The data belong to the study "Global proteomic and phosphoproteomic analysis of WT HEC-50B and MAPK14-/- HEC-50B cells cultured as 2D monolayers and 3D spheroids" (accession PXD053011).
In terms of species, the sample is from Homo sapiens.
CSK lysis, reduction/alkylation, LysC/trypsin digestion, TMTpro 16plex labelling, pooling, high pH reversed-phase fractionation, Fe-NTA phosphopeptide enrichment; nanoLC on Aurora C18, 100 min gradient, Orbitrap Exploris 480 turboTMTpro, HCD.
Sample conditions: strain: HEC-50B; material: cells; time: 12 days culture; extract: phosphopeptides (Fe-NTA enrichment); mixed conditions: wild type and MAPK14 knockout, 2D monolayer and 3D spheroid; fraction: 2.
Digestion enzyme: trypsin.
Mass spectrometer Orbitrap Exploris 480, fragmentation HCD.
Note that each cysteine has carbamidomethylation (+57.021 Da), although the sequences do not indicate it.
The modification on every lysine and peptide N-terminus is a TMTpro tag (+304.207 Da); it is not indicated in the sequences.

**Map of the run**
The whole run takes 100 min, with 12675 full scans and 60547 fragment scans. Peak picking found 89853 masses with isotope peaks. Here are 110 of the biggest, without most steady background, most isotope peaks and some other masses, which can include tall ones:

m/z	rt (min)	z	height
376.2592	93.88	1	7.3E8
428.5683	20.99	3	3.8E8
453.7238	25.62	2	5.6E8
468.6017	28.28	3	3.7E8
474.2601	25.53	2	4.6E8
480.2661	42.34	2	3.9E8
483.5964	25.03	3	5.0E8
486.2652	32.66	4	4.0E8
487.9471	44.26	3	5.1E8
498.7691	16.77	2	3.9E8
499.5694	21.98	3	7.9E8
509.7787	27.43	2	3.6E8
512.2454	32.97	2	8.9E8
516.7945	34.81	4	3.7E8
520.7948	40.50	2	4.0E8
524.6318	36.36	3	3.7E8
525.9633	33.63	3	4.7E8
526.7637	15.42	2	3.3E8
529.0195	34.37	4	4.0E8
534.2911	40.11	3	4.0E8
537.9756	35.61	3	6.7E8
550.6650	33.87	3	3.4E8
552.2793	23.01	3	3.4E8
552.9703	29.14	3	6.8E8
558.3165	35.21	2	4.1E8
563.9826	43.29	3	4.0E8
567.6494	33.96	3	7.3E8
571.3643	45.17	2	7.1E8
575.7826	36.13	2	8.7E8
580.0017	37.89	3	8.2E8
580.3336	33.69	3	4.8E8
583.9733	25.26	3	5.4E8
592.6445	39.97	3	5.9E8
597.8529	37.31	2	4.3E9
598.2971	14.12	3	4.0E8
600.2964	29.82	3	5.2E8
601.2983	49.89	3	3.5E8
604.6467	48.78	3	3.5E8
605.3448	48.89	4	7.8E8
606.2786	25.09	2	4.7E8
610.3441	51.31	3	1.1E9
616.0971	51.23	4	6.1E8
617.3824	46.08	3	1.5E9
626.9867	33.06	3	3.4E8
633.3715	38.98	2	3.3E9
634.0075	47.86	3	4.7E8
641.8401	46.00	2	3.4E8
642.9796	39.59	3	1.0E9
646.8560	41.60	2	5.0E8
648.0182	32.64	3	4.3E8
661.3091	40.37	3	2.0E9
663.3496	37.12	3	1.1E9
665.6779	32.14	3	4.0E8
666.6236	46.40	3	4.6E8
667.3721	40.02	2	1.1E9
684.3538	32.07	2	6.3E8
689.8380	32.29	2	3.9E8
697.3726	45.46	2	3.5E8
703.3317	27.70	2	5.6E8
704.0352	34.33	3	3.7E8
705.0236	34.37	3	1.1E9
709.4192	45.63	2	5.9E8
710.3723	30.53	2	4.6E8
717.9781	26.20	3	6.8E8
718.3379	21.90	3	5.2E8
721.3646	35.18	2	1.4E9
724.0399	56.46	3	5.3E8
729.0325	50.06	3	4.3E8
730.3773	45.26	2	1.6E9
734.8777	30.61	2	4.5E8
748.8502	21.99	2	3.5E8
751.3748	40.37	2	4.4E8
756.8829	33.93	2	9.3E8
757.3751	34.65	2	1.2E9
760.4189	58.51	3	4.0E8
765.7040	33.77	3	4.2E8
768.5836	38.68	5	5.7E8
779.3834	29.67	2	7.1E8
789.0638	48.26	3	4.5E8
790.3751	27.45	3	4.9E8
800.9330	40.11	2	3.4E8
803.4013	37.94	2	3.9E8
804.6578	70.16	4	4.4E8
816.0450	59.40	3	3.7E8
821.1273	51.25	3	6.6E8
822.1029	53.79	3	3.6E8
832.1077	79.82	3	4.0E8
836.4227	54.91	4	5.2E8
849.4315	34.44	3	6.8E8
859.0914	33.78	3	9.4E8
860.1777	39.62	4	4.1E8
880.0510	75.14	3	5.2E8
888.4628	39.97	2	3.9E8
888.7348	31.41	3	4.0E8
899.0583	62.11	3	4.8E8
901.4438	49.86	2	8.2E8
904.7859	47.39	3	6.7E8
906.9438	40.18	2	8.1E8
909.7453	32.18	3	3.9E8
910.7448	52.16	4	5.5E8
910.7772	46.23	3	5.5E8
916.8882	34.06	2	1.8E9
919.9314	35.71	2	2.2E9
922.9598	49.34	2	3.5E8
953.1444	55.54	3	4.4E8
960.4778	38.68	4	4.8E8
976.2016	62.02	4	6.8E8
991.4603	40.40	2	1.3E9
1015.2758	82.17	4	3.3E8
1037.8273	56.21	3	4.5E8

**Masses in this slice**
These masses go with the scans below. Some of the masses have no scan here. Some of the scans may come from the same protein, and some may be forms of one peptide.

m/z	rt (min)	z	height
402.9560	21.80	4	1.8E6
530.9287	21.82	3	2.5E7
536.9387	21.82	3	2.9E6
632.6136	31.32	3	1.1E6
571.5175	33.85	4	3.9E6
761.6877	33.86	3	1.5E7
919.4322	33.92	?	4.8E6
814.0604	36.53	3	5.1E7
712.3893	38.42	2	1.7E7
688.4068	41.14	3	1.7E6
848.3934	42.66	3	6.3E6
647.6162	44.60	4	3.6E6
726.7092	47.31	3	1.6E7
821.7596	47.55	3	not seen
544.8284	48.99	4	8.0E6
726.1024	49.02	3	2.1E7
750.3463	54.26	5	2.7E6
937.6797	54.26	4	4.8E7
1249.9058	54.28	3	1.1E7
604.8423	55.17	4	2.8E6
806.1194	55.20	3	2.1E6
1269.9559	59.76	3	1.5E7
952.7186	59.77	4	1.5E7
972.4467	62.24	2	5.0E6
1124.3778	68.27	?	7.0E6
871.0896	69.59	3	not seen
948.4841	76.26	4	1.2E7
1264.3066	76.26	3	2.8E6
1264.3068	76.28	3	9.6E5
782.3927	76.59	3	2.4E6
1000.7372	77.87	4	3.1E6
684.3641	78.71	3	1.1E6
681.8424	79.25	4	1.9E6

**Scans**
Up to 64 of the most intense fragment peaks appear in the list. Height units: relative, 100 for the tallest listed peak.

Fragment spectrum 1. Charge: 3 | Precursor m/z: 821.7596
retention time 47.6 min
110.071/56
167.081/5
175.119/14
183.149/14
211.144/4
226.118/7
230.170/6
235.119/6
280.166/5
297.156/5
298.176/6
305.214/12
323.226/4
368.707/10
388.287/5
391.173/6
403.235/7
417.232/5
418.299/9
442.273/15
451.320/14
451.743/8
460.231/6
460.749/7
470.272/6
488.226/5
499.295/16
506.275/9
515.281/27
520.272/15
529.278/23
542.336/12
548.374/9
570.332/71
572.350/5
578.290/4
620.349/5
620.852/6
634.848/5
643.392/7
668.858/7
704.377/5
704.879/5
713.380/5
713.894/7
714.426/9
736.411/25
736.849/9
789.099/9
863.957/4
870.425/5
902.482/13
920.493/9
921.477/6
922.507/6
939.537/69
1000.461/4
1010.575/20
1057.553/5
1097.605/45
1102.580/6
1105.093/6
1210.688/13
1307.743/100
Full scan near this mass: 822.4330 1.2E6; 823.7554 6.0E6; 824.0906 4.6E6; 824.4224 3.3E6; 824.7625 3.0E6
Fragment ions: {"imm. H": 110.071, "y1": 175.119, "PI-28 internal": 183.149, "PI internal": 211.144, "PQ internal": 226.118, "HP internal": 235.119, "PIS-18 internal": 280.166, "APQ internal": 297.156, "PIS internal": 298.176, "intact tag": 305.214, "b5-98(2+)": 368.707, "b6-98(2+)": 417.232, "b1": 442.273, "b7-98(2+)": 460.749, "y10(2+)": 470.272, "b2": 499.295, "b8-98(2+)": 529.278, "a3": 542.336, "b3": 570.332, "y6": 572.350, "y7": 643.392, "b12-98(2+)": 713.380, "y15-18(2+)": 713.894, "y8": 714.426, "b5-98": 736.411, "b7-98": 920.493, "y10-17": 922.507, "y10": 939.537, "b7-18": 1000.461, "y11": 1010.575, "b8-98": 1057.553, "y12": 1097.605, "y13": 1210.688, "y14": 1307.743}
Peptide: HGAPS(ph)PSHPISAPQAAAAAALR with an M+1 precursor - 99%

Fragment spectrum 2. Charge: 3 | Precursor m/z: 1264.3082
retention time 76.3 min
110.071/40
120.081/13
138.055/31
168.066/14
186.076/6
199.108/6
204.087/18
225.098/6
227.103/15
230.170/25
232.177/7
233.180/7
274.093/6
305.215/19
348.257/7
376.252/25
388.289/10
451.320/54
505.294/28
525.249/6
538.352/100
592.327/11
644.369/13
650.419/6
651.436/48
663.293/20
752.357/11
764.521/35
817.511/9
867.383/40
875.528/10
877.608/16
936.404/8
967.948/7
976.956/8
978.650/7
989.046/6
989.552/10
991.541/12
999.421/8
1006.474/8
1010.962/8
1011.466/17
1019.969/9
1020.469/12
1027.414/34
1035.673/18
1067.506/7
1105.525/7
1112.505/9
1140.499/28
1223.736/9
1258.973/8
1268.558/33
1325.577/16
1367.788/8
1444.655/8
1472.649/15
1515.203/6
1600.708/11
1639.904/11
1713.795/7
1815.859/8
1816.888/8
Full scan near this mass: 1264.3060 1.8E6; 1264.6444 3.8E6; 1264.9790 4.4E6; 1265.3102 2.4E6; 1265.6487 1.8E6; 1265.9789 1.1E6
Fragment ions: {"imm. H": 110.071, "imm. F": 120.081, "HS internal": 225.098, "intact tag": 305.215, "a1": 348.257, "b1": 376.252, "y1": 451.320, "b2": 505.294, "y2": 538.352, "b3": 592.327, "y3": 651.436, "b4": 752.357, "y4": 764.521, "b5": 867.383, "y5": 877.608, "b14-17(2+)": 967.948, "y6": 978.650, "y18(2+)": 989.046, "y18(2+) M+1": 989.552, "a6": 999.421, "b15-18(2+)": 1010.962, "b15-18(2+) M+1": 1011.466, "b15(2+)": 1019.969, "b15(2+) M+1": 1020.469, "b6": 1027.414, "y7": 1035.673, "b16-18(2+)": 1067.506, "a7": 1112.505, "b7": 1140.499, "y9": 1223.736, "b8": 1268.558, "b9": 1325.577, "y11": 1367.788, "a10": 1444.655, "b10": 1472.649, "b11": 1600.708, "y15": 1639.904, "b12": 1713.795}
Peptide: AESCDCLQGFQLTHSLGGGTGSGMGTLLISK - 90%; AESCDCLQGFQLTHSLGGGTGSGMGTLLLSK - 10%

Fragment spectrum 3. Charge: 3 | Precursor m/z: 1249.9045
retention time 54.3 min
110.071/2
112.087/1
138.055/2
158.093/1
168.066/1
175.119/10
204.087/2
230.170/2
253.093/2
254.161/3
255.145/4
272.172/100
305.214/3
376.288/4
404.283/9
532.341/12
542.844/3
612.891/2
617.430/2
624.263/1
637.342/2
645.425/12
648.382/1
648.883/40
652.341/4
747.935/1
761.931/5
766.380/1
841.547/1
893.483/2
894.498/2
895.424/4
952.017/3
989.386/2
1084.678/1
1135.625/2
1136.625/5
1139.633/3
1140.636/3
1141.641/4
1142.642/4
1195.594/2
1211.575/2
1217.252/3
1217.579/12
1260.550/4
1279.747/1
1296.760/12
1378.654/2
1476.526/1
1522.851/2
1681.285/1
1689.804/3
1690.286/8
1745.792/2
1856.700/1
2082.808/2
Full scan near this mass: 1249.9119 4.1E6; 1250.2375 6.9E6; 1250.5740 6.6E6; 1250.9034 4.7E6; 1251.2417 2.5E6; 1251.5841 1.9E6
Fragment ions: {"imm. H": 110.071, "imm. R-17": 112.087, "y1-17": 158.093, "y1": 175.119, "HD internal": 253.093, "y2-18": 254.161, "y2-17": 255.145, "y2": 272.172, "intact tag": 305.214, "a1": 376.288, "b1": 404.283, "b2": 532.341, "b7(2+)": 542.844, "a3": 617.430, "y5": 637.342, "b3": 645.425, "b9(2+)": 648.883, "PVSRPD internal": 652.341, "b11(2+)": 761.931, "y6": 766.380, "b5": 841.547, "b14-98(2+)": 894.498, "y7": 895.424, "b15-98(2+)": 952.017, "b7": 1084.678, "b19-98(2+)": 1195.594, "p-98(3+)": 1217.252, "p-98(3+) M+1": 1217.579, "y10": 1260.550, "b9": 1296.760, "b11": 1522.851}
Peptide: VQIPVSRPDPEPVS(ph)DNEEDSYDEEIHDPR - 99%

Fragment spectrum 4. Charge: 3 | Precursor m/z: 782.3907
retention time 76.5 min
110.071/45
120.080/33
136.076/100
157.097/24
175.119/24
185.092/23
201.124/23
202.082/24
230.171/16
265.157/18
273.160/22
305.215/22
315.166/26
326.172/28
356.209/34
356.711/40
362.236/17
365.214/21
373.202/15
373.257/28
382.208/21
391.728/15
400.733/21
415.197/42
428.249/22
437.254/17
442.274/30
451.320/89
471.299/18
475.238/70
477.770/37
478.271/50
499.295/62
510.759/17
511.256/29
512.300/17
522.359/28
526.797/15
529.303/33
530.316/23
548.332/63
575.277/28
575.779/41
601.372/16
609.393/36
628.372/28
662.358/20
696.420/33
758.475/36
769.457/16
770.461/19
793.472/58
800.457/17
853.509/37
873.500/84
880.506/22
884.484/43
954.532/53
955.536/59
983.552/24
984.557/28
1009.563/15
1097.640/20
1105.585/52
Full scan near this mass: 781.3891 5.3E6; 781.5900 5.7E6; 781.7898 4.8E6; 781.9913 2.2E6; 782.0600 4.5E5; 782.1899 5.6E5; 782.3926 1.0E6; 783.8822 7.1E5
Fragment ions: {"imm. H": 110.071, "imm. Y": 136.076, "y1": 175.119, "intact tag": 305.215, "b1": 362.236, "b4-18(2+)": 373.202, "y3": 373.257, "b4(2+)": 382.208, "a2": 471.299, "b6(2+)": 475.238, "b2": 499.295, "b7(2+)": 510.759, "b7(2+) M+1": 511.256, "b8(2+)": 575.277, "b8(2+) M+1": 575.779, "y5": 601.372, "b3": 662.358, "y7-98": 769.457, "y7-98 M+1": 770.461, "y8-98": 884.484, "y9-98": 983.552, "y9-98 M+1": 984.557}
Peptide: GHYTEGAELVDS(ph)VLDVVR with an M+2 precursor - 99%

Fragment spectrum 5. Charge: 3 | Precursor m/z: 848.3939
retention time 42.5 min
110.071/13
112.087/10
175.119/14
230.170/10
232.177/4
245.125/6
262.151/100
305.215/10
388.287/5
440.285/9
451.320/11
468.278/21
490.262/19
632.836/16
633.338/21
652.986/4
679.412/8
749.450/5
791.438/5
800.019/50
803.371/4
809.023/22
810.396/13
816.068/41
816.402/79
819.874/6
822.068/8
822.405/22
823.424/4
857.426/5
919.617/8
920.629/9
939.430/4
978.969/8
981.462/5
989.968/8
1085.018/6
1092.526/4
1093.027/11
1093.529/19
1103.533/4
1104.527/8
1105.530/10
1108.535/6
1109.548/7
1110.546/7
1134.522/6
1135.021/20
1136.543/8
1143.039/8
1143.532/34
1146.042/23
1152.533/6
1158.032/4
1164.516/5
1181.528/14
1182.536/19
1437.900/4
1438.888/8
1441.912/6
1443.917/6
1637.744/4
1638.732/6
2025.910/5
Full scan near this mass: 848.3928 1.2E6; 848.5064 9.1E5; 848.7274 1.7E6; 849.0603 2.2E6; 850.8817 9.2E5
Fragment ions: {"imm. H": 110.071, "imm. R-17": 112.087, "y1": 175.119, "y2-17": 245.125, "y2": 262.151, "intact tag": 305.215, "a1": 440.285, "b1": 468.278, "y4": 490.262, "b8(2+)": 632.836, "b8(2+) M+1": 633.338, "b4-17": 791.438, "y8-98": 939.430, "b16-98(2+)": 1092.526, "b16-98(2+) M+1": 1093.027, "b16-98(2+) M+2": 1093.529, "y10-98": 1181.528, "y10-98 M+1": 1182.536, "y14-98": 1637.744}
Peptide: YPSRPPFDNQHS(ph)QDLDSR - 90%

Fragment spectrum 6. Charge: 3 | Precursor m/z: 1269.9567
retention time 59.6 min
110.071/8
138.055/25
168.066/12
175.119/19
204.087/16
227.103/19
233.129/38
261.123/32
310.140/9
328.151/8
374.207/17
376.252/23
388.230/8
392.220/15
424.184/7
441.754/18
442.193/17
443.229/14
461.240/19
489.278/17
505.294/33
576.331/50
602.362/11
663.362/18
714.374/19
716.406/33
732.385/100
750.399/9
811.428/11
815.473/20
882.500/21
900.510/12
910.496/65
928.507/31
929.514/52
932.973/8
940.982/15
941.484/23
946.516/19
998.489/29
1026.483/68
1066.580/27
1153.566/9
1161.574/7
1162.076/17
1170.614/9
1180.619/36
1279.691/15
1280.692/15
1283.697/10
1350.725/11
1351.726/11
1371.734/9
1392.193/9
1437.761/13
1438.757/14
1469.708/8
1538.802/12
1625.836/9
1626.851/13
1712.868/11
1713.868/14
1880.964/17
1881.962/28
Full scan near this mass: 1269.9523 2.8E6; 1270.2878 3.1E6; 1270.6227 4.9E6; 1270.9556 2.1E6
Fragment ions: {"imm. H": 110.071, "y1": 175.119, "PE internal": 227.103, "PY-28 internal": 233.129, "PY internal": 261.123, "PET-18 internal": 310.140, "PET internal": 328.151, "PYL internal": 374.207, "b1": 376.252, "y3": 388.230, "PETN internal": 442.193, "PYLS internal": 461.240, "y4": 489.278, "b2": 505.294, "b3": 576.331, "y5": 602.362, "b4": 663.362, "y6": 716.406, "b5-98": 732.385, "y7": 815.473, "b7-98": 928.507, "y8": 929.514, "y18(2+)": 940.982, "y18(2+) M+1": 941.484, "a7": 998.489, "b7": 1026.483, "y9": 1066.580, "y22(2+)": 1161.574, "y22(2+) M+1": 1162.076, "y10": 1180.619, "y11": 1279.691, "y11 M+1": 1280.692, "y12": 1350.725, "y12 M+1": 1351.726, "y13": 1437.761, "y13 M+1": 1438.757, "y14": 1538.802, "y15": 1625.836, "y15 M+1": 1626.851, "y16": 1712.868, "y16 M+1": 1713.868, "y18": 1880.964, "y18 M+1": 1881.962}
Peptide: AEASS(ph)PVPYLSPETNPASSTSAVNHNVNLTNVR - 85%; AEASSPVPYLS(ph)PETNPASSTSAVNHNVNLTNVR - 10%

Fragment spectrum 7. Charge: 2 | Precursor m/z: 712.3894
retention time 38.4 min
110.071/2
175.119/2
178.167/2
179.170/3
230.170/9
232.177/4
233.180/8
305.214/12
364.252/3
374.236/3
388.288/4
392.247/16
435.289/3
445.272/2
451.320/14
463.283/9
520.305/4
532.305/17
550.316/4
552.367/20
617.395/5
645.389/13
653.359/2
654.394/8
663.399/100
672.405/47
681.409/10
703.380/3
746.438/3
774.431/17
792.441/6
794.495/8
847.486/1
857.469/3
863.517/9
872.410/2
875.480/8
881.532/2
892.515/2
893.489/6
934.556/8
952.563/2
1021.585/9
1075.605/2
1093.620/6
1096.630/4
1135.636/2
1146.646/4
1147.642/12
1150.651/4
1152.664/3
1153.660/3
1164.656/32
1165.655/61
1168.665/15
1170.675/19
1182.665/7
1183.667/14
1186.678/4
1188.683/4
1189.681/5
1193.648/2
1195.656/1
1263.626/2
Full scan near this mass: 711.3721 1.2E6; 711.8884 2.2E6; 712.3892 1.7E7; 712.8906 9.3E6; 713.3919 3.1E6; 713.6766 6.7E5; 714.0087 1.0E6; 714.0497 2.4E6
Fragment ions: {"intact tag": 305.214, "a1": 364.252, "b1": 392.247, "a2": 435.289, "b2-18": 445.272, "y1": 451.320, "b2": 463.283, "b3-98": 532.305, "y2": 552.367, "b4-98": 645.389, "p-98(2+)": 663.399, "y3": 681.409, "p-18(2+)": 703.380, "b5-98": 774.431, "y4": 794.495, "y5-98": 863.517, "b5": 872.410, "b6-98": 875.480, "y6-98": 934.556}
Peptide: SAS(ph)LETK - 99%

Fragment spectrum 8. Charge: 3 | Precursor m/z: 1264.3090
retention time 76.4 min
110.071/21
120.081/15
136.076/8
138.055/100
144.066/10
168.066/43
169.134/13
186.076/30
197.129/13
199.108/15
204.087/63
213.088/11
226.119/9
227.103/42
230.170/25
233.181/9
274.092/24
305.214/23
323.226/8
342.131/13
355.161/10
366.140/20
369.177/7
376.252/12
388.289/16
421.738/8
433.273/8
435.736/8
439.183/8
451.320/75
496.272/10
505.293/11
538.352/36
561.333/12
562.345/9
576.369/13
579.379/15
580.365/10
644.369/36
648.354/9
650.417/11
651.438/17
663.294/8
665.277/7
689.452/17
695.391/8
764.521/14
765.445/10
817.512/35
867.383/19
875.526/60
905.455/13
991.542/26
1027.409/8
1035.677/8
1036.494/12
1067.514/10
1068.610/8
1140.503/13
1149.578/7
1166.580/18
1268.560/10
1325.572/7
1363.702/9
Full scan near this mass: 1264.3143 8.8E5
Same precursor as scan 2 and at about the same time. Shared peaks include that scan's b7, b8, b9, y1, y2, y3, y4 and y7.
Fragment ions: {"imm. H": 110.071, "imm. F": 120.081, "intact tag": 305.214, "b1": 376.252, "y1": 451.320, "b2": 505.293, "y2": 538.352, "y3": 651.438, "y4": 764.521, "b5": 867.383, "b6": 1027.409, "y7": 1035.677, "b16-18(2+)": 1067.514, "b7": 1140.503, "b8": 1268.560, "b9": 1325.572}
Peptide: AESCDCLQGFQLTHSLGGGTGSGMGTLLISK - 80%; AESCDCLQGFQLTHSLGGGTGSGMGTLLLSK - 10%

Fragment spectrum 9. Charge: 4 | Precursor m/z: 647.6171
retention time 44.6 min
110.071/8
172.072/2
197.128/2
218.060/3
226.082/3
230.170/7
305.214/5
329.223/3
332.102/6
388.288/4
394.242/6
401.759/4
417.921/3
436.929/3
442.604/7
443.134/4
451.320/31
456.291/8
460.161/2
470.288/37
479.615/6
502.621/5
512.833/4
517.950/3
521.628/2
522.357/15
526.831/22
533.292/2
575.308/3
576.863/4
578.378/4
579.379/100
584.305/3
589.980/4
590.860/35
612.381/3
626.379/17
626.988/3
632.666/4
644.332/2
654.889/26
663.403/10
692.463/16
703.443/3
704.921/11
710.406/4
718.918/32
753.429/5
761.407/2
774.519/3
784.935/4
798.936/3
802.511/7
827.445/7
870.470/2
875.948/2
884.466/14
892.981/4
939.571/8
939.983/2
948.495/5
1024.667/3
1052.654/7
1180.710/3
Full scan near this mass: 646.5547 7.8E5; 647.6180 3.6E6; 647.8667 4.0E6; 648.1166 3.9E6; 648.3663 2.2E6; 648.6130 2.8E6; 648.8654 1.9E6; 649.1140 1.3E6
Fragment ions: {"imm. H": 110.071, "GN internal": 172.072, "CG internal": 218.060, "intact tag": 305.214, "CGN internal": 332.102, "b7(3+)": 394.242, "b4(2+)": 401.759, "b8(3+)": 417.921, "b9(3+)": 436.929, "y1": 451.320, "QCGN internal": 460.161, "b5(2+)": 470.288, "b10(3+)": 479.615, "y2": 522.357, "b6(2+)": 526.831, "y3": 579.379, "b13(3+)": 589.980, "b7(2+)": 590.860, "b8(2+)": 626.379, "b14(3+)": 632.666, "b9(2+)": 654.889, "y4": 692.463, "b3": 703.443, "b10-17(2+)": 710.406, "b10(2+)": 718.918, "a4": 774.519, "b11(2+)": 798.936, "b4": 802.511, "b12(2+)": 827.445, "b13-17(2+)": 875.948, "b13(2+)": 884.466, "b5": 939.571, "b14-17(2+)": 939.983, "b14(2+)": 948.495, "b6": 1052.654, "b7": 1180.710}
Peptide: REIVHIQAGQCGNQIGAK - 50%; REIVHLQAGQCGNQIGAK - 50%

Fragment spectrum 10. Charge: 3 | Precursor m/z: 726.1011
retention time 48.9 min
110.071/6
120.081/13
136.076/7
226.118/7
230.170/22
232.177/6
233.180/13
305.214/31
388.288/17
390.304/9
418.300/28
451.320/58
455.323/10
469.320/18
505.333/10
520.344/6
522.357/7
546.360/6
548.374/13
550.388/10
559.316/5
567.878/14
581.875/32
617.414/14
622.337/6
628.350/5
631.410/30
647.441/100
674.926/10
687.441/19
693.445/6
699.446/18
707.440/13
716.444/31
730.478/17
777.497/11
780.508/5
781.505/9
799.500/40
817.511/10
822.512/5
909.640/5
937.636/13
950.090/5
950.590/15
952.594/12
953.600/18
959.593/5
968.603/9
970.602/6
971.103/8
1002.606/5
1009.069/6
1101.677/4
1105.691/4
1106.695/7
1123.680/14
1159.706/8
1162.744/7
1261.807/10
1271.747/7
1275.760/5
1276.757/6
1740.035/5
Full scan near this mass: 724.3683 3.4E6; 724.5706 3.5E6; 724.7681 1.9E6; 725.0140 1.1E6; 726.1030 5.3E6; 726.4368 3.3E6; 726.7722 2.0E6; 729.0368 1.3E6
Fragment ions: {"PGA internal": 226.118, "intact tag": 305.214, "a1": 390.304, "b1": 418.300, "y1": 451.320, "b3(2+)": 469.320, "b2": 505.333, "SK internal": 520.344, "b5(2+)": 546.360, "y2": 550.388, "b6(2+)": 581.875, "b7(2+)": 631.410, "y3": 647.441, "b8(2+)": 674.926, "p-98(3+)": 693.445, "b9-98(2+)": 716.444, "y4-98": 730.478, "y5-98": 817.511, "a3": 909.640, "b3": 937.636, "b6": 1162.744, "b7": 1261.807}
Peptide: ISKPGAVST(ph)PVK - 98%

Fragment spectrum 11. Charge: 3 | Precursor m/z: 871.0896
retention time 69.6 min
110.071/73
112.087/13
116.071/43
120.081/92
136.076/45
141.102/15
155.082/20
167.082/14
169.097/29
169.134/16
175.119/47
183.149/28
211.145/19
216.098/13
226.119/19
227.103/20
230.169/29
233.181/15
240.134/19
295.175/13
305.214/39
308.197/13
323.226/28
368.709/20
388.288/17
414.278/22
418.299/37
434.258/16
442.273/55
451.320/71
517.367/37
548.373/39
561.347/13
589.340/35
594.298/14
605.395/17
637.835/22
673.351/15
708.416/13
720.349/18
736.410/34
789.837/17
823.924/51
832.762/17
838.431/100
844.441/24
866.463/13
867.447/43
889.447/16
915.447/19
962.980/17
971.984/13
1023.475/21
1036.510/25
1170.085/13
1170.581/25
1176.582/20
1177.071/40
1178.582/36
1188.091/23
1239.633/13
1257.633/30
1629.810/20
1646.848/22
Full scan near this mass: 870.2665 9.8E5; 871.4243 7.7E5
Fragment ions: {"imm. H": 110.071, "imm. R-17": 112.087, "imm. F": 120.081, "imm. Y": 136.076, "AP-28 internal": 141.102, "PG internal": 155.082, "AP internal": 169.097, "y1": 175.119, "PL-28 internal": 183.149, "PL internal": 211.145, "b2(2+)": 295.175, "intact tag": 305.214, "b3(2+)": 368.709, "a1": 414.278, "b1": 442.273, "a2": 561.347, "b2": 589.340, "y4": 594.298, "y11-98(2+)": 637.835, "y12-98(2+)": 673.351, "a3": 708.416, "y6-98": 720.349, "b3": 736.410, "y15-98(2+)": 823.924, "p-98(3+)": 838.431, "b4": 867.447, "y16-98(2+)": 889.447, "y17-98(2+)": 962.980, "y18-98(2+)": 1036.510, "b18-98(2+)": 1170.085, "b18-98(2+) M+1": 1170.581, "b8": 1239.633, "y15-98": 1646.848}
Peptide: HFFMPGFAPLTSRGS(ph)QQYR - 75%; HFFMPGFAPLTS(ph)RGSQQYR - 10%; none of these - 15%

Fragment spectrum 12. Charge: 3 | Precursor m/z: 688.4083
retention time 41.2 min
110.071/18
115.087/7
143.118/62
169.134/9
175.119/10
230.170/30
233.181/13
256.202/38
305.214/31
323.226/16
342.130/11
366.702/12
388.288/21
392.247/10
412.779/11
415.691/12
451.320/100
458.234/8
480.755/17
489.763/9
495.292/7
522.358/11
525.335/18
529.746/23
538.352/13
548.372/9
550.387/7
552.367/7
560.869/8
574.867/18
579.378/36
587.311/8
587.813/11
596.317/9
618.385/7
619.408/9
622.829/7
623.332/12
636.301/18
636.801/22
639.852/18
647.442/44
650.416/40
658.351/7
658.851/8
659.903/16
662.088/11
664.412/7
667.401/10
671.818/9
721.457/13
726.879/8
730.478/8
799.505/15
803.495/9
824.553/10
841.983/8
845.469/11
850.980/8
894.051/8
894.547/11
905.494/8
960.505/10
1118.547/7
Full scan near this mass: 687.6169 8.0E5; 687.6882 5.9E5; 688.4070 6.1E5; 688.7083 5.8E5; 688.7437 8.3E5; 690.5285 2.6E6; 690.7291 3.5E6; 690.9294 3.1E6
Compared with scan 10, this peptide measures about 113.08 Da lighter. The peaks in common include scan 10's y1, y2 and y3. Shifted by that mass, divided by the ion's charge: scan 10's b2 to 392.247 (b1 here), b3 to 824.553 (b2 here), b3(2+) to 412.779 (b2(2+) here), b6(2+) to 525.335 (b5(2+) here), b7(2+) to 574.867 (b6(2+) here).
Fragment ions: {"intact tag": 305.214, "b1": 392.247, "b2(2+)": 412.779, "y1": 451.320, "b5(2+)": 525.335, "y2": 550.387, "b6(2+)": 574.867, "b7(2+)": 618.385, "y3": 647.442, "b8-98(2+)": 659.903, "y4-98": 730.478, "b2": 824.553}
Peptide: SKPGAVST(ph)PVK - 95%

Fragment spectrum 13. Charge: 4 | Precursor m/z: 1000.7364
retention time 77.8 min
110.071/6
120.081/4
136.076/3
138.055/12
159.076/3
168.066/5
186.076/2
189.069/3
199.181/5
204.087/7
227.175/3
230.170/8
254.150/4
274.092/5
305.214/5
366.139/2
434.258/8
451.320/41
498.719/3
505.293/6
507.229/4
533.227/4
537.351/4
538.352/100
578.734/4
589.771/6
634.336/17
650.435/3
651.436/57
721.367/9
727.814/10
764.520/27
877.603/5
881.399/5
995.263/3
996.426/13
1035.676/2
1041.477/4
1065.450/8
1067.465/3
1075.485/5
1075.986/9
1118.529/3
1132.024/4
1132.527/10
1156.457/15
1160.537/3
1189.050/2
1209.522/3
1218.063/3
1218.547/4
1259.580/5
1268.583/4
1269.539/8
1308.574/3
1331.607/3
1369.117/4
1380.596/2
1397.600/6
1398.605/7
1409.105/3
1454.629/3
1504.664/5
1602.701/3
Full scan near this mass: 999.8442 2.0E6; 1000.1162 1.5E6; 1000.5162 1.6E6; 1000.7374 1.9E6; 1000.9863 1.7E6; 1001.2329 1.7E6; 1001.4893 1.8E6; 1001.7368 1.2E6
Fragment ions: {"imm. H": 110.071, "imm. F": 120.081, "GT internal": 159.076, "GM internal": 189.069, "LL-28 internal": 199.181, "LL internal": 227.175, "intact tag": 305.214, "b1": 434.258, "y1": 451.320, "b2": 505.293, "y2": 538.352, "b3": 634.336, "y3": 651.436, "b4": 721.367, "y4": 764.520, "y5": 877.603, "b5": 881.399, "b6": 996.426, "y7": 1035.676, "b16-98(2+)": 1075.485, "b16-98(2+) M+1": 1075.986, "b17-98(2+)": 1132.024, "b17-98(2+) M+1": 1132.527, "b7": 1156.457, "b18-98(2+)": 1160.537, "b19-98(2+)": 1189.050, "b18(2+)": 1209.522, "b8": 1269.539, "b9": 1397.600, "b9 M+1": 1398.605, "b24-17(2+)": 1409.105, "b10": 1454.629}
Peptide: EAESCDCLQGFQLT(ph)HSLGGGTGSGMGTLLISK - 45%; EAESCDCLQGFQLTHS(ph)LGGGTGSGMGTLLISK - 45%; EAESCDCLQGFQLTHS(ph)LGGGTGSGMGTLLLSK - 10%

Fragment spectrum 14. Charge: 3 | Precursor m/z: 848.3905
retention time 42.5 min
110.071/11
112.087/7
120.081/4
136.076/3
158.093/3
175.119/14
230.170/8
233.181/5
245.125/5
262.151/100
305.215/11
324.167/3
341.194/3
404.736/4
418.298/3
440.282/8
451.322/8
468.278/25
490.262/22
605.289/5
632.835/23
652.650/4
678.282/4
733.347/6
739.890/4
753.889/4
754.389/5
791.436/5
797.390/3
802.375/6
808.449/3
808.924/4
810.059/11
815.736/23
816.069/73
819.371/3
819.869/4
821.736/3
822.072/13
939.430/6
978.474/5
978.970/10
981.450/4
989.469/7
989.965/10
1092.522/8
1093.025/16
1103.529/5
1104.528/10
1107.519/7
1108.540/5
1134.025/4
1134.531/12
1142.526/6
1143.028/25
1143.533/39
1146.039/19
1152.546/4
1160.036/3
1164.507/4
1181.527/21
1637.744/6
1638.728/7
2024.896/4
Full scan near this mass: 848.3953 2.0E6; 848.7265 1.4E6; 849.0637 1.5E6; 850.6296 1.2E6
Same precursor as scan 5 and at about the same time. The peaks in common include that scan's b1, b8(2+), y1, y2 and y4.
Fragment ions: {"imm. H": 110.071, "imm. R-17": 112.087, "imm. F": 120.081, "imm. Y": 136.076, "y1-17": 158.093, "y1": 175.119, "y2-17": 245.125, "y2": 262.151, "intact tag": 305.215, "PSR internal": 341.194, "b4(2+)": 404.736, "a1": 440.282, "b1": 468.278, "y4": 490.262, "y5": 605.289, "b8(2+)": 632.835, "y6": 733.347, "b10(2+)": 753.889, "b10(2+) M+1": 754.389, "b4-17": 791.436, "y7-98": 802.375, "p-98(3+)": 815.736, "y14-98(2+)": 819.371, "y14-98(2+) M+1": 819.869, "y8-98": 939.430, "b14-98(2+)": 978.474, "b14-98(2+) M+1": 978.970, "y17-98(2+)": 989.469, "y17-98(2+) M+1": 989.965, "b16-98(2+)": 1092.522, "b16-98(2+) M+1": 1093.025, "y10-98": 1181.527, "y14-98": 1637.744}
Peptide: YPSRPPFDNQHS(ph)QDLDSR - 99%

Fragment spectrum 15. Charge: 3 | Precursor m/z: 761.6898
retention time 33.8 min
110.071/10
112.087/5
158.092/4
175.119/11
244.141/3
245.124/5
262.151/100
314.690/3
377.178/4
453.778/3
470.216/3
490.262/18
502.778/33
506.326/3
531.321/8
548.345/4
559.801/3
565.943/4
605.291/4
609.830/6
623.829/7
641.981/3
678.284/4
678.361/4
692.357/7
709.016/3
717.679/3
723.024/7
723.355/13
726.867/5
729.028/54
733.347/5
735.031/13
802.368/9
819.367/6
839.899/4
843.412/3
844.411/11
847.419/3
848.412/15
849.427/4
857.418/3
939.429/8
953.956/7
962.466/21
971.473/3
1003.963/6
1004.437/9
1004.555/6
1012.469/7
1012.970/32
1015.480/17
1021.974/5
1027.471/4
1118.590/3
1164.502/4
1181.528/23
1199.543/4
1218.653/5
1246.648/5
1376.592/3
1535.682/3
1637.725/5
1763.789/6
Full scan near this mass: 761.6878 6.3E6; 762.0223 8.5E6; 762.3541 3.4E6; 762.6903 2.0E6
Against scan 14, the neutral mass is about 260.10 Da lighter. Shared peaks include scan 14's y1, y2, y4, y5 and y6. Moved by the same mass, divided by the ion's charge: that scan's b8(2+) to 502.778 (b6(2+) here), b10(2+) to 623.829 (b8(2+) here).
Fragment ions: {"imm. H": 110.071, "imm. R-17": 112.087, "y1-17": 158.092, "y1": 175.119, "y2-18": 244.141, "y2-17": 245.124, "y2": 262.151, "b3-17(2+)": 314.690, "y3": 377.178, "y8-98(2+)": 470.216, "y4": 490.262, "b6(2+)": 502.778, "b2-17": 531.321, "b2": 548.345, "b7(2+)": 559.801, "y5": 605.291, "b8(2+)": 623.829, "b9(2+)": 692.357, "b10-98(2+)": 726.867, "p-98(3+)": 729.028, "y6": 733.347, "y7-98": 802.368, "y14-98(2+)": 819.367, "b12-98(2+)": 848.412, "y8-98": 939.429, "b14-98(2+)": 962.466, "b6": 1004.555, "b7": 1118.590, "y10-98": 1181.528, "a8": 1218.653, "b8": 1246.648, "y14-98": 1637.725}
Peptide: SRPPFDNQHS(ph)QDLDSR - 99%

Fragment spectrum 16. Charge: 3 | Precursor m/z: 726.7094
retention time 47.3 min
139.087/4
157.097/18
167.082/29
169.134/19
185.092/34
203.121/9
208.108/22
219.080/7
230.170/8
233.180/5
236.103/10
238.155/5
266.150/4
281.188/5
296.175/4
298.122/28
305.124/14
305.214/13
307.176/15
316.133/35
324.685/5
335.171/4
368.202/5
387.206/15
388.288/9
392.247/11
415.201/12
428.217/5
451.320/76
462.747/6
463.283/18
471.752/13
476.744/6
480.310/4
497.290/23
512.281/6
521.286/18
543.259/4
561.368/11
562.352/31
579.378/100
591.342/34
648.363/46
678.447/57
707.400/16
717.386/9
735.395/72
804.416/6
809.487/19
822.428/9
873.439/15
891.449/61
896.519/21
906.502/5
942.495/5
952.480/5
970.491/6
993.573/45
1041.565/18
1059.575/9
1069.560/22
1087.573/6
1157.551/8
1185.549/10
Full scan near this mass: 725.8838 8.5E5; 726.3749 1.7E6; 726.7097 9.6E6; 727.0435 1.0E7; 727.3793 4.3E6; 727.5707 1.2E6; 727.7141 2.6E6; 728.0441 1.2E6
Fragment ions: {"PS-28 internal": 157.097, "PS-18 internal": 167.082, "PS internal": 185.092, "SM internal": 219.080, "PSM-18 internal": 298.122, "intact tag": 305.214, "PSM internal": 316.133, "b1": 392.247, "VPSM internal": 415.201, "y1": 451.320, "b2": 463.283, "y6(2+)": 497.290, "PSMVQ internal": 543.259, "y2-18": 561.368, "y2-17": 562.352, "y2": 579.378, "b3": 591.342, "b4": 648.363, "y3": 678.447, "a5": 707.400, "b5-18": 717.386, "b5": 735.395, "b6-18": 804.416, "y4": 809.487, "b6": 822.428, "b7-98": 891.449, "y5": 896.519, "y6": 993.573, "b9-98": 1087.573, "a9": 1157.551, "b9": 1185.549}
Peptide: SAQGSSS(ph)PVPSMVQK - 98%

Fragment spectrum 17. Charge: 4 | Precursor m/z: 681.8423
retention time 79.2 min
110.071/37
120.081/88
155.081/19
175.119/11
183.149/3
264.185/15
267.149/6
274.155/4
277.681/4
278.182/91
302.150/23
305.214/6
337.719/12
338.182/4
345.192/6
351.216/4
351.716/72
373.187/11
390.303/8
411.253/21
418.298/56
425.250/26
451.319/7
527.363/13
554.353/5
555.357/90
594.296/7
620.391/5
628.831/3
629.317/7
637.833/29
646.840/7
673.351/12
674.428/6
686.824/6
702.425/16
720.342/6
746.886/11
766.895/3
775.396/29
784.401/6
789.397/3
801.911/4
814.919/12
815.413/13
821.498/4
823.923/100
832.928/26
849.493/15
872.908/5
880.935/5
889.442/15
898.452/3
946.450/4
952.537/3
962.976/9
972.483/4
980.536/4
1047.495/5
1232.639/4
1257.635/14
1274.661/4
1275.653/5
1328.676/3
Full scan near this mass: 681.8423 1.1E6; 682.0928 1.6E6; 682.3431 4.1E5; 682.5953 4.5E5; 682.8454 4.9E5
Fragment ions: {"imm. H": 110.071, "imm. F": 120.081, "PG internal": 155.081, "y1": 175.119, "b2(2+)": 278.182, "PGF internal": 302.150, "intact tag": 305.214, "y2": 338.182, "b3(2+)": 351.716, "PGFA internal": 373.187, "a1": 390.303, "b1": 418.298, "b4(2+)": 425.250, "a2": 527.363, "b2": 555.357, "y4": 594.296, "y11-98(2+)": 637.833, "y12-98(2+)": 673.351, "a3": 674.428, "y11(2+)": 686.824, "b3": 702.425, "y6-98": 720.342, "y13-98(2+)": 746.886, "y14-98(2+)": 775.396, "a4": 821.498, "y15-98(2+)": 823.923, "b4": 849.493, "y15(2+)": 872.908, "y16-98(2+)": 889.442, "a5": 952.537, "y17-98(2+)": 962.976, "b5": 980.536, "y11-98": 1274.661}
Peptide: LHFFMPGFAPLTSRGS(ph)QQYR - 75%; LHFFMPGFAPLTS(ph)RGSQQYR - 15%; LHFFMPGFAPLT(ph)SRGSQQYR - 5%

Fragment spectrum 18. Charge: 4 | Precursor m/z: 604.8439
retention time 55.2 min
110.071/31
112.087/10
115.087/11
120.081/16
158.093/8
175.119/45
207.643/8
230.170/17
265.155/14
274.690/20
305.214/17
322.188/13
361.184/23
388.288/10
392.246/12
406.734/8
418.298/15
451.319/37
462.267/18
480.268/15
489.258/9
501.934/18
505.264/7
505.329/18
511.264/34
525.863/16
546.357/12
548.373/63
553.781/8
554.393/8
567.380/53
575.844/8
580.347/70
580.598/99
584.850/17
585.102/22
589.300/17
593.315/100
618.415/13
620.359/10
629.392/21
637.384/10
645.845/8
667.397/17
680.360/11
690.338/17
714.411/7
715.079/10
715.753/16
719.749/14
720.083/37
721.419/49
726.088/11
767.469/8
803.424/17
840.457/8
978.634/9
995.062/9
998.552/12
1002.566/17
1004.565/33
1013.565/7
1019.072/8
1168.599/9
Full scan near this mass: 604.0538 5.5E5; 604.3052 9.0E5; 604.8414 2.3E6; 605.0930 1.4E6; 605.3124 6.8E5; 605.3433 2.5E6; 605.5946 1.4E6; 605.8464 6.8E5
Fragment ions: {"imm. R-17": 112.087, "y1-17": 158.093, "y1": 175.119, "intact tag": 305.214, "y3": 361.184, "b1": 392.246, "y8(2+)": 480.268, "b2": 505.329, "b4(2+)": 525.863, "b5-98(2+)": 567.380, "p-98(4+)": 580.347, "p-98(4+) M+1": 580.598, "y10(2+)": 593.315, "b3": 618.415, "y6": 690.338, "y7": 803.424, "y10-17": 1168.599}
Peptide: SLIKT(ph)PERLSLEGER - 98%

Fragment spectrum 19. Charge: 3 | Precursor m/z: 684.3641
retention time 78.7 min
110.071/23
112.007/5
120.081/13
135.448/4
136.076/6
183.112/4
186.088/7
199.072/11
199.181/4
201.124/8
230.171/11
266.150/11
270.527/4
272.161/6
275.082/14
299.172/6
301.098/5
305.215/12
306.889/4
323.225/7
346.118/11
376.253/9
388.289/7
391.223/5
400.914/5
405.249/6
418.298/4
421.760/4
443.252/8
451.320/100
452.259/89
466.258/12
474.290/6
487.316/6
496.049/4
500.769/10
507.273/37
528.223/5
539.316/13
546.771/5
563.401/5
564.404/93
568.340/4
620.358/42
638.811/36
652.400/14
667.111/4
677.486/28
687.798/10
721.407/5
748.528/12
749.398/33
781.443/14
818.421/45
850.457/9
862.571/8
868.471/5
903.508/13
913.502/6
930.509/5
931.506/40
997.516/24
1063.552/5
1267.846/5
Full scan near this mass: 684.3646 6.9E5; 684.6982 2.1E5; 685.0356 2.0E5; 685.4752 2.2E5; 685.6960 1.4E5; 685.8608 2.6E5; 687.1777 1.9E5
Fragment ions: {"NA internal": 186.088, "CN internal": 275.082, "NAL internal": 299.172, "intact tag": 305.215, "CNA internal": 346.118, "y1": 451.320, "b2": 507.273, "y2": 564.404, "y7(2+)": 568.340, "b3": 620.358, "y3": 677.486, "a4": 721.407, "y4": 748.528, "b4": 749.398, "b5-98": 818.421, "y5": 862.571, "b6-98": 931.506}
Peptide: SDLES(ph)LCNALLK - 99%

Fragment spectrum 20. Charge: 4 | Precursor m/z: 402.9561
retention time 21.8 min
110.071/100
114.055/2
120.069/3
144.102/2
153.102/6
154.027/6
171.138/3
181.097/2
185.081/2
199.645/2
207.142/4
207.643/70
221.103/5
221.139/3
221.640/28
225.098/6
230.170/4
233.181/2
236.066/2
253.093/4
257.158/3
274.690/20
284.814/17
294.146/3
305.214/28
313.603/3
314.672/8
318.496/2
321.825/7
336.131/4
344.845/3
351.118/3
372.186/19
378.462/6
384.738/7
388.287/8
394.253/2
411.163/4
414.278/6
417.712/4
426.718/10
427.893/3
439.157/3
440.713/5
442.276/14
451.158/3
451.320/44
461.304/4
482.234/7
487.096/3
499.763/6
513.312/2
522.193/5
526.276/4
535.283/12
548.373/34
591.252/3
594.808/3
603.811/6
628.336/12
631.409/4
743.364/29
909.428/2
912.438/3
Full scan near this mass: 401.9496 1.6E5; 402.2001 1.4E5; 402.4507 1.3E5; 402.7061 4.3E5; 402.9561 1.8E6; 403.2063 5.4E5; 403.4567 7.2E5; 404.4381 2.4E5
Fragment ions: {"imm. H": 110.071, "b1(2+)": 221.640, "DH-28 internal": 225.098, "DH internal": 253.093, "b2(2+)": 257.158, "y2(2+)": 274.690, "b5(3+)": 294.146, "intact tag": 305.214, "b3(2+)": 314.672, "b4(2+)": 372.186, "p-98(4+)": 378.462, "y4-98(2+)": 384.738, "a1": 414.278, "ADDH internal": 439.157, "b5(2+)": 440.713, "b1": 442.276, "y1": 451.320, "b6-98(2+)": 482.234, "y6-98(2+)": 499.763, "b2": 513.312, "y7-98(2+)": 535.283, "y2": 548.373, "b3": 628.336, "y3-98": 631.409, "b4": 743.364}
Peptide: HADDHT(ph)PK - 99%

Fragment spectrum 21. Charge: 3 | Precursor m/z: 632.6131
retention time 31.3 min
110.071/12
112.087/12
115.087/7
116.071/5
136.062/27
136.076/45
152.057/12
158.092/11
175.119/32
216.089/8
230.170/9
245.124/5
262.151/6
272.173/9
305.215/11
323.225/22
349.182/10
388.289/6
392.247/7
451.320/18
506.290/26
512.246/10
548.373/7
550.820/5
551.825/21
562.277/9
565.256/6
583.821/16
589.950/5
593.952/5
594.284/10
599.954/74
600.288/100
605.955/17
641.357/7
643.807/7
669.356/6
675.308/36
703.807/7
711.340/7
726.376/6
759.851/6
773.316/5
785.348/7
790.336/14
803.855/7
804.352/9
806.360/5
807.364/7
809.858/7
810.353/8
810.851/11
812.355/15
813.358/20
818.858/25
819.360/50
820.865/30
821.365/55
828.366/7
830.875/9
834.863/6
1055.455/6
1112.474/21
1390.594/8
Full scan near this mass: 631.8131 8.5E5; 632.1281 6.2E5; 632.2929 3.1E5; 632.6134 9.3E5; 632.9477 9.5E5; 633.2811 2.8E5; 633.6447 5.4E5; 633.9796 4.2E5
Fragment ions: {"imm. R-17": 112.087, "imm. Y": 136.076, "y1-17": 158.092, "y1": 175.119, "y2-17": 245.124, "y2": 262.151, "intact tag": 305.215, "y3": 349.182, "b1": 392.247, "b3": 506.290, "y4": 512.246, "b9-98(2+)": 562.277, "y10-98(2+)": 565.256, "p-98(3+)": 599.954, "p-98(3+) M+1": 600.288, "a4": 641.357, "b10-98(2+)": 643.807, "b4": 669.356, "y5": 675.308, "y13-98(2+)": 703.807, "b5": 726.376, "y6-17": 773.316, "y6": 790.336}
Peptide: SGGYGGS(ph)RDYYSSR - 99%

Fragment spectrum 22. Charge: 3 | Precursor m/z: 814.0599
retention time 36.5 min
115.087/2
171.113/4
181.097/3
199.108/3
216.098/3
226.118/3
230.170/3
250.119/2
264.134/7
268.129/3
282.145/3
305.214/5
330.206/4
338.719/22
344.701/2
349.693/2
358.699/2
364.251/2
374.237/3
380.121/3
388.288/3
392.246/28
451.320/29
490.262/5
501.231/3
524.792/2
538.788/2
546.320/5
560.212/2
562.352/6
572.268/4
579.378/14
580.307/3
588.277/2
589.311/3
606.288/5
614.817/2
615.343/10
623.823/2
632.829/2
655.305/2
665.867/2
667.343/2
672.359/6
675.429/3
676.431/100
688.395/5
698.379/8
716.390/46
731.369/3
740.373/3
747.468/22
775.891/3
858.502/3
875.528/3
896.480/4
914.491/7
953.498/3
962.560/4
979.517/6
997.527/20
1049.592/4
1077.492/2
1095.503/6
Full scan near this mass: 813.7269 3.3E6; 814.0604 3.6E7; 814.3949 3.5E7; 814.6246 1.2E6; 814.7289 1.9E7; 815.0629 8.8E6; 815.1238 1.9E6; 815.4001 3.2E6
Fragment ions: {"TP-28 internal": 171.113, "TP-18 internal": 181.097, "TP internal": 199.108, "SQ internal": 216.098, "PQ internal": 226.118, "intact tag": 305.214, "y3-17(2+)": 330.206, "y3(2+)": 338.719, "a1": 364.251, "y4(2+)": 374.237, "PTT(ph) internal": 380.121, "b1": 392.246, "y1": 451.320, "PTSSQ internal": 501.231, "b3": 546.320, "y2-17": 562.352, "PTSSQA internal": 572.268, "y2": 579.378, "b4-98": 615.343, "y10-98(2+)": 665.867, "y3": 676.431, "b5-98": 716.390, "y4": 747.468, "y5-17": 858.502, "y5": 875.528, "b7-98": 914.491, "y6": 962.560, "y7": 1049.592, "b8-98": 1095.503}
Peptide: SPGS(ph)TPTT(ph)PTSSQAPQK - 55%; SPGST(ph)PTT(ph)PTSSQAPQK - 40%

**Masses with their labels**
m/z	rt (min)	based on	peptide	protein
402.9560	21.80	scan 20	HADDHT(ph)PK	TJP1
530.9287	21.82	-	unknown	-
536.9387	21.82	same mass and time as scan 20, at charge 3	HADDHT(ph)PK	TJP1
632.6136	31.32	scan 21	SGGYGGS(ph)RDYYSSR	CIRBP
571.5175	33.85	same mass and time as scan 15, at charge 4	SRPPFDNQHS(ph)QDLDSR	TJP1
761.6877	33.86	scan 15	SRPPFDNQHS(ph)QDLDSR	TJP1
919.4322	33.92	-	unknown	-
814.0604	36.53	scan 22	SPGS(ph)TPTT(ph)PTSSQAPQK (site uncertain)	NUP214
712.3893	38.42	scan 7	SAS(ph)LETK	TJP1
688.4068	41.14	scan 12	SKPGAVST(ph)PVK	TJP1
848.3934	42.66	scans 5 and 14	YPSRPPFDNQHS(ph)QDLDSR	TJP1
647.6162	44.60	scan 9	REIVHIQAGQCGNQIGAK (I or L uncertain)	TUBB (or a close relative)
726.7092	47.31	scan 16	SAQGSSS(ph)PVPSMVQK	NUP214
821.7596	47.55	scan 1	HGAPS(ph)PSHPISAPQAAAAAALR with an M+1 precursor	NUP214
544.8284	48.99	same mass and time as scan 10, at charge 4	ISKPGAVST(ph)PVK	TJP1
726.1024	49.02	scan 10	ISKPGAVST(ph)PVK	TJP1
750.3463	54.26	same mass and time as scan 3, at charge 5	VQIPVSRPDPEPVS(ph)DNEEDSYDEEIHDPR	TJP1
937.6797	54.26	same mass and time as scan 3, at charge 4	VQIPVSRPDPEPVS(ph)DNEEDSYDEEIHDPR	TJP1
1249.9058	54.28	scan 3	VQIPVSRPDPEPVS(ph)DNEEDSYDEEIHDPR	TJP1
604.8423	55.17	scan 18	SLIKT(ph)PERLSLEGER	NUP214
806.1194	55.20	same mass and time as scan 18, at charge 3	SLIKT(ph)PERLSLEGER	NUP214
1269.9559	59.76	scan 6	AEASS(ph)PVPYLSPETNPASSTSAVNHNVNLTNVR (site uncertain)	TJP1
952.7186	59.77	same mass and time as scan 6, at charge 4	AEASS(ph)PVPYLSPETNPASSTSAVNHNVNLTNVR (site uncertain)	TJP1
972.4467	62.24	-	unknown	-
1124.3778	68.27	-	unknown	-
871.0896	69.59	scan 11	HFFMPGFAPLTSRGS(ph)QQYR (site uncertain)	TUBB (or a close relative)
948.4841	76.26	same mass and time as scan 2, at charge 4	AESCDCLQGFQLTHSLGGGTGSGMGTLLISK	TUBB (or a close relative)
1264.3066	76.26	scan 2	AESCDCLQGFQLTHSLGGGTGSGMGTLLISK	TUBB (or a close relative)
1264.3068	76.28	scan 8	AESCDCLQGFQLTHSLGGGTGSGMGTLLISK (I or L uncertain)	TUBB (or a close relative)
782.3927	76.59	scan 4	GHYTEGAELVDS(ph)VLDVVR with an M+2 precursor	TUBB (or a close relative)
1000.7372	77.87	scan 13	EAESCDCLQGFQLT(ph)HSLGGGTGSGMGTLLISK (site uncertain)	TUBB (or a close relative)
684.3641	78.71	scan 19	SDLES(ph)LCNALLK	NUP214
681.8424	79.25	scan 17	LHFFMPGFAPLTSRGS(ph)QQYR (site uncertain)	TUBB (or a close relative)

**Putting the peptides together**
- Scans 1, 16, 18, 19 and 22: 5 peptides of Nuclear pore complex protein Nup214 (NUP214, P35658). These scans cover residues 412-426, 430-446, 651-665, 911-922 and 1077-1098 of its 2090 residues.
- Scans 2, 4, 8, 9, 11, 13 and 17: 6 peptides of Tubulin beta chain (TUBB, P07437). These scans cover residues 2-19, 104-121, 123-154 and 263-282 of its 444 residues. Each could also come from a close relative.
- Scans 3, 5, 6, 7, 10, 12, 14, 15 and 20: 8 peptides of Tight junction protein 1 (TJP1, Q07157). These scans cover residues 112-140, 346-365, 923-955, 1100-1117 and 1276-1282 of its 1748 residues.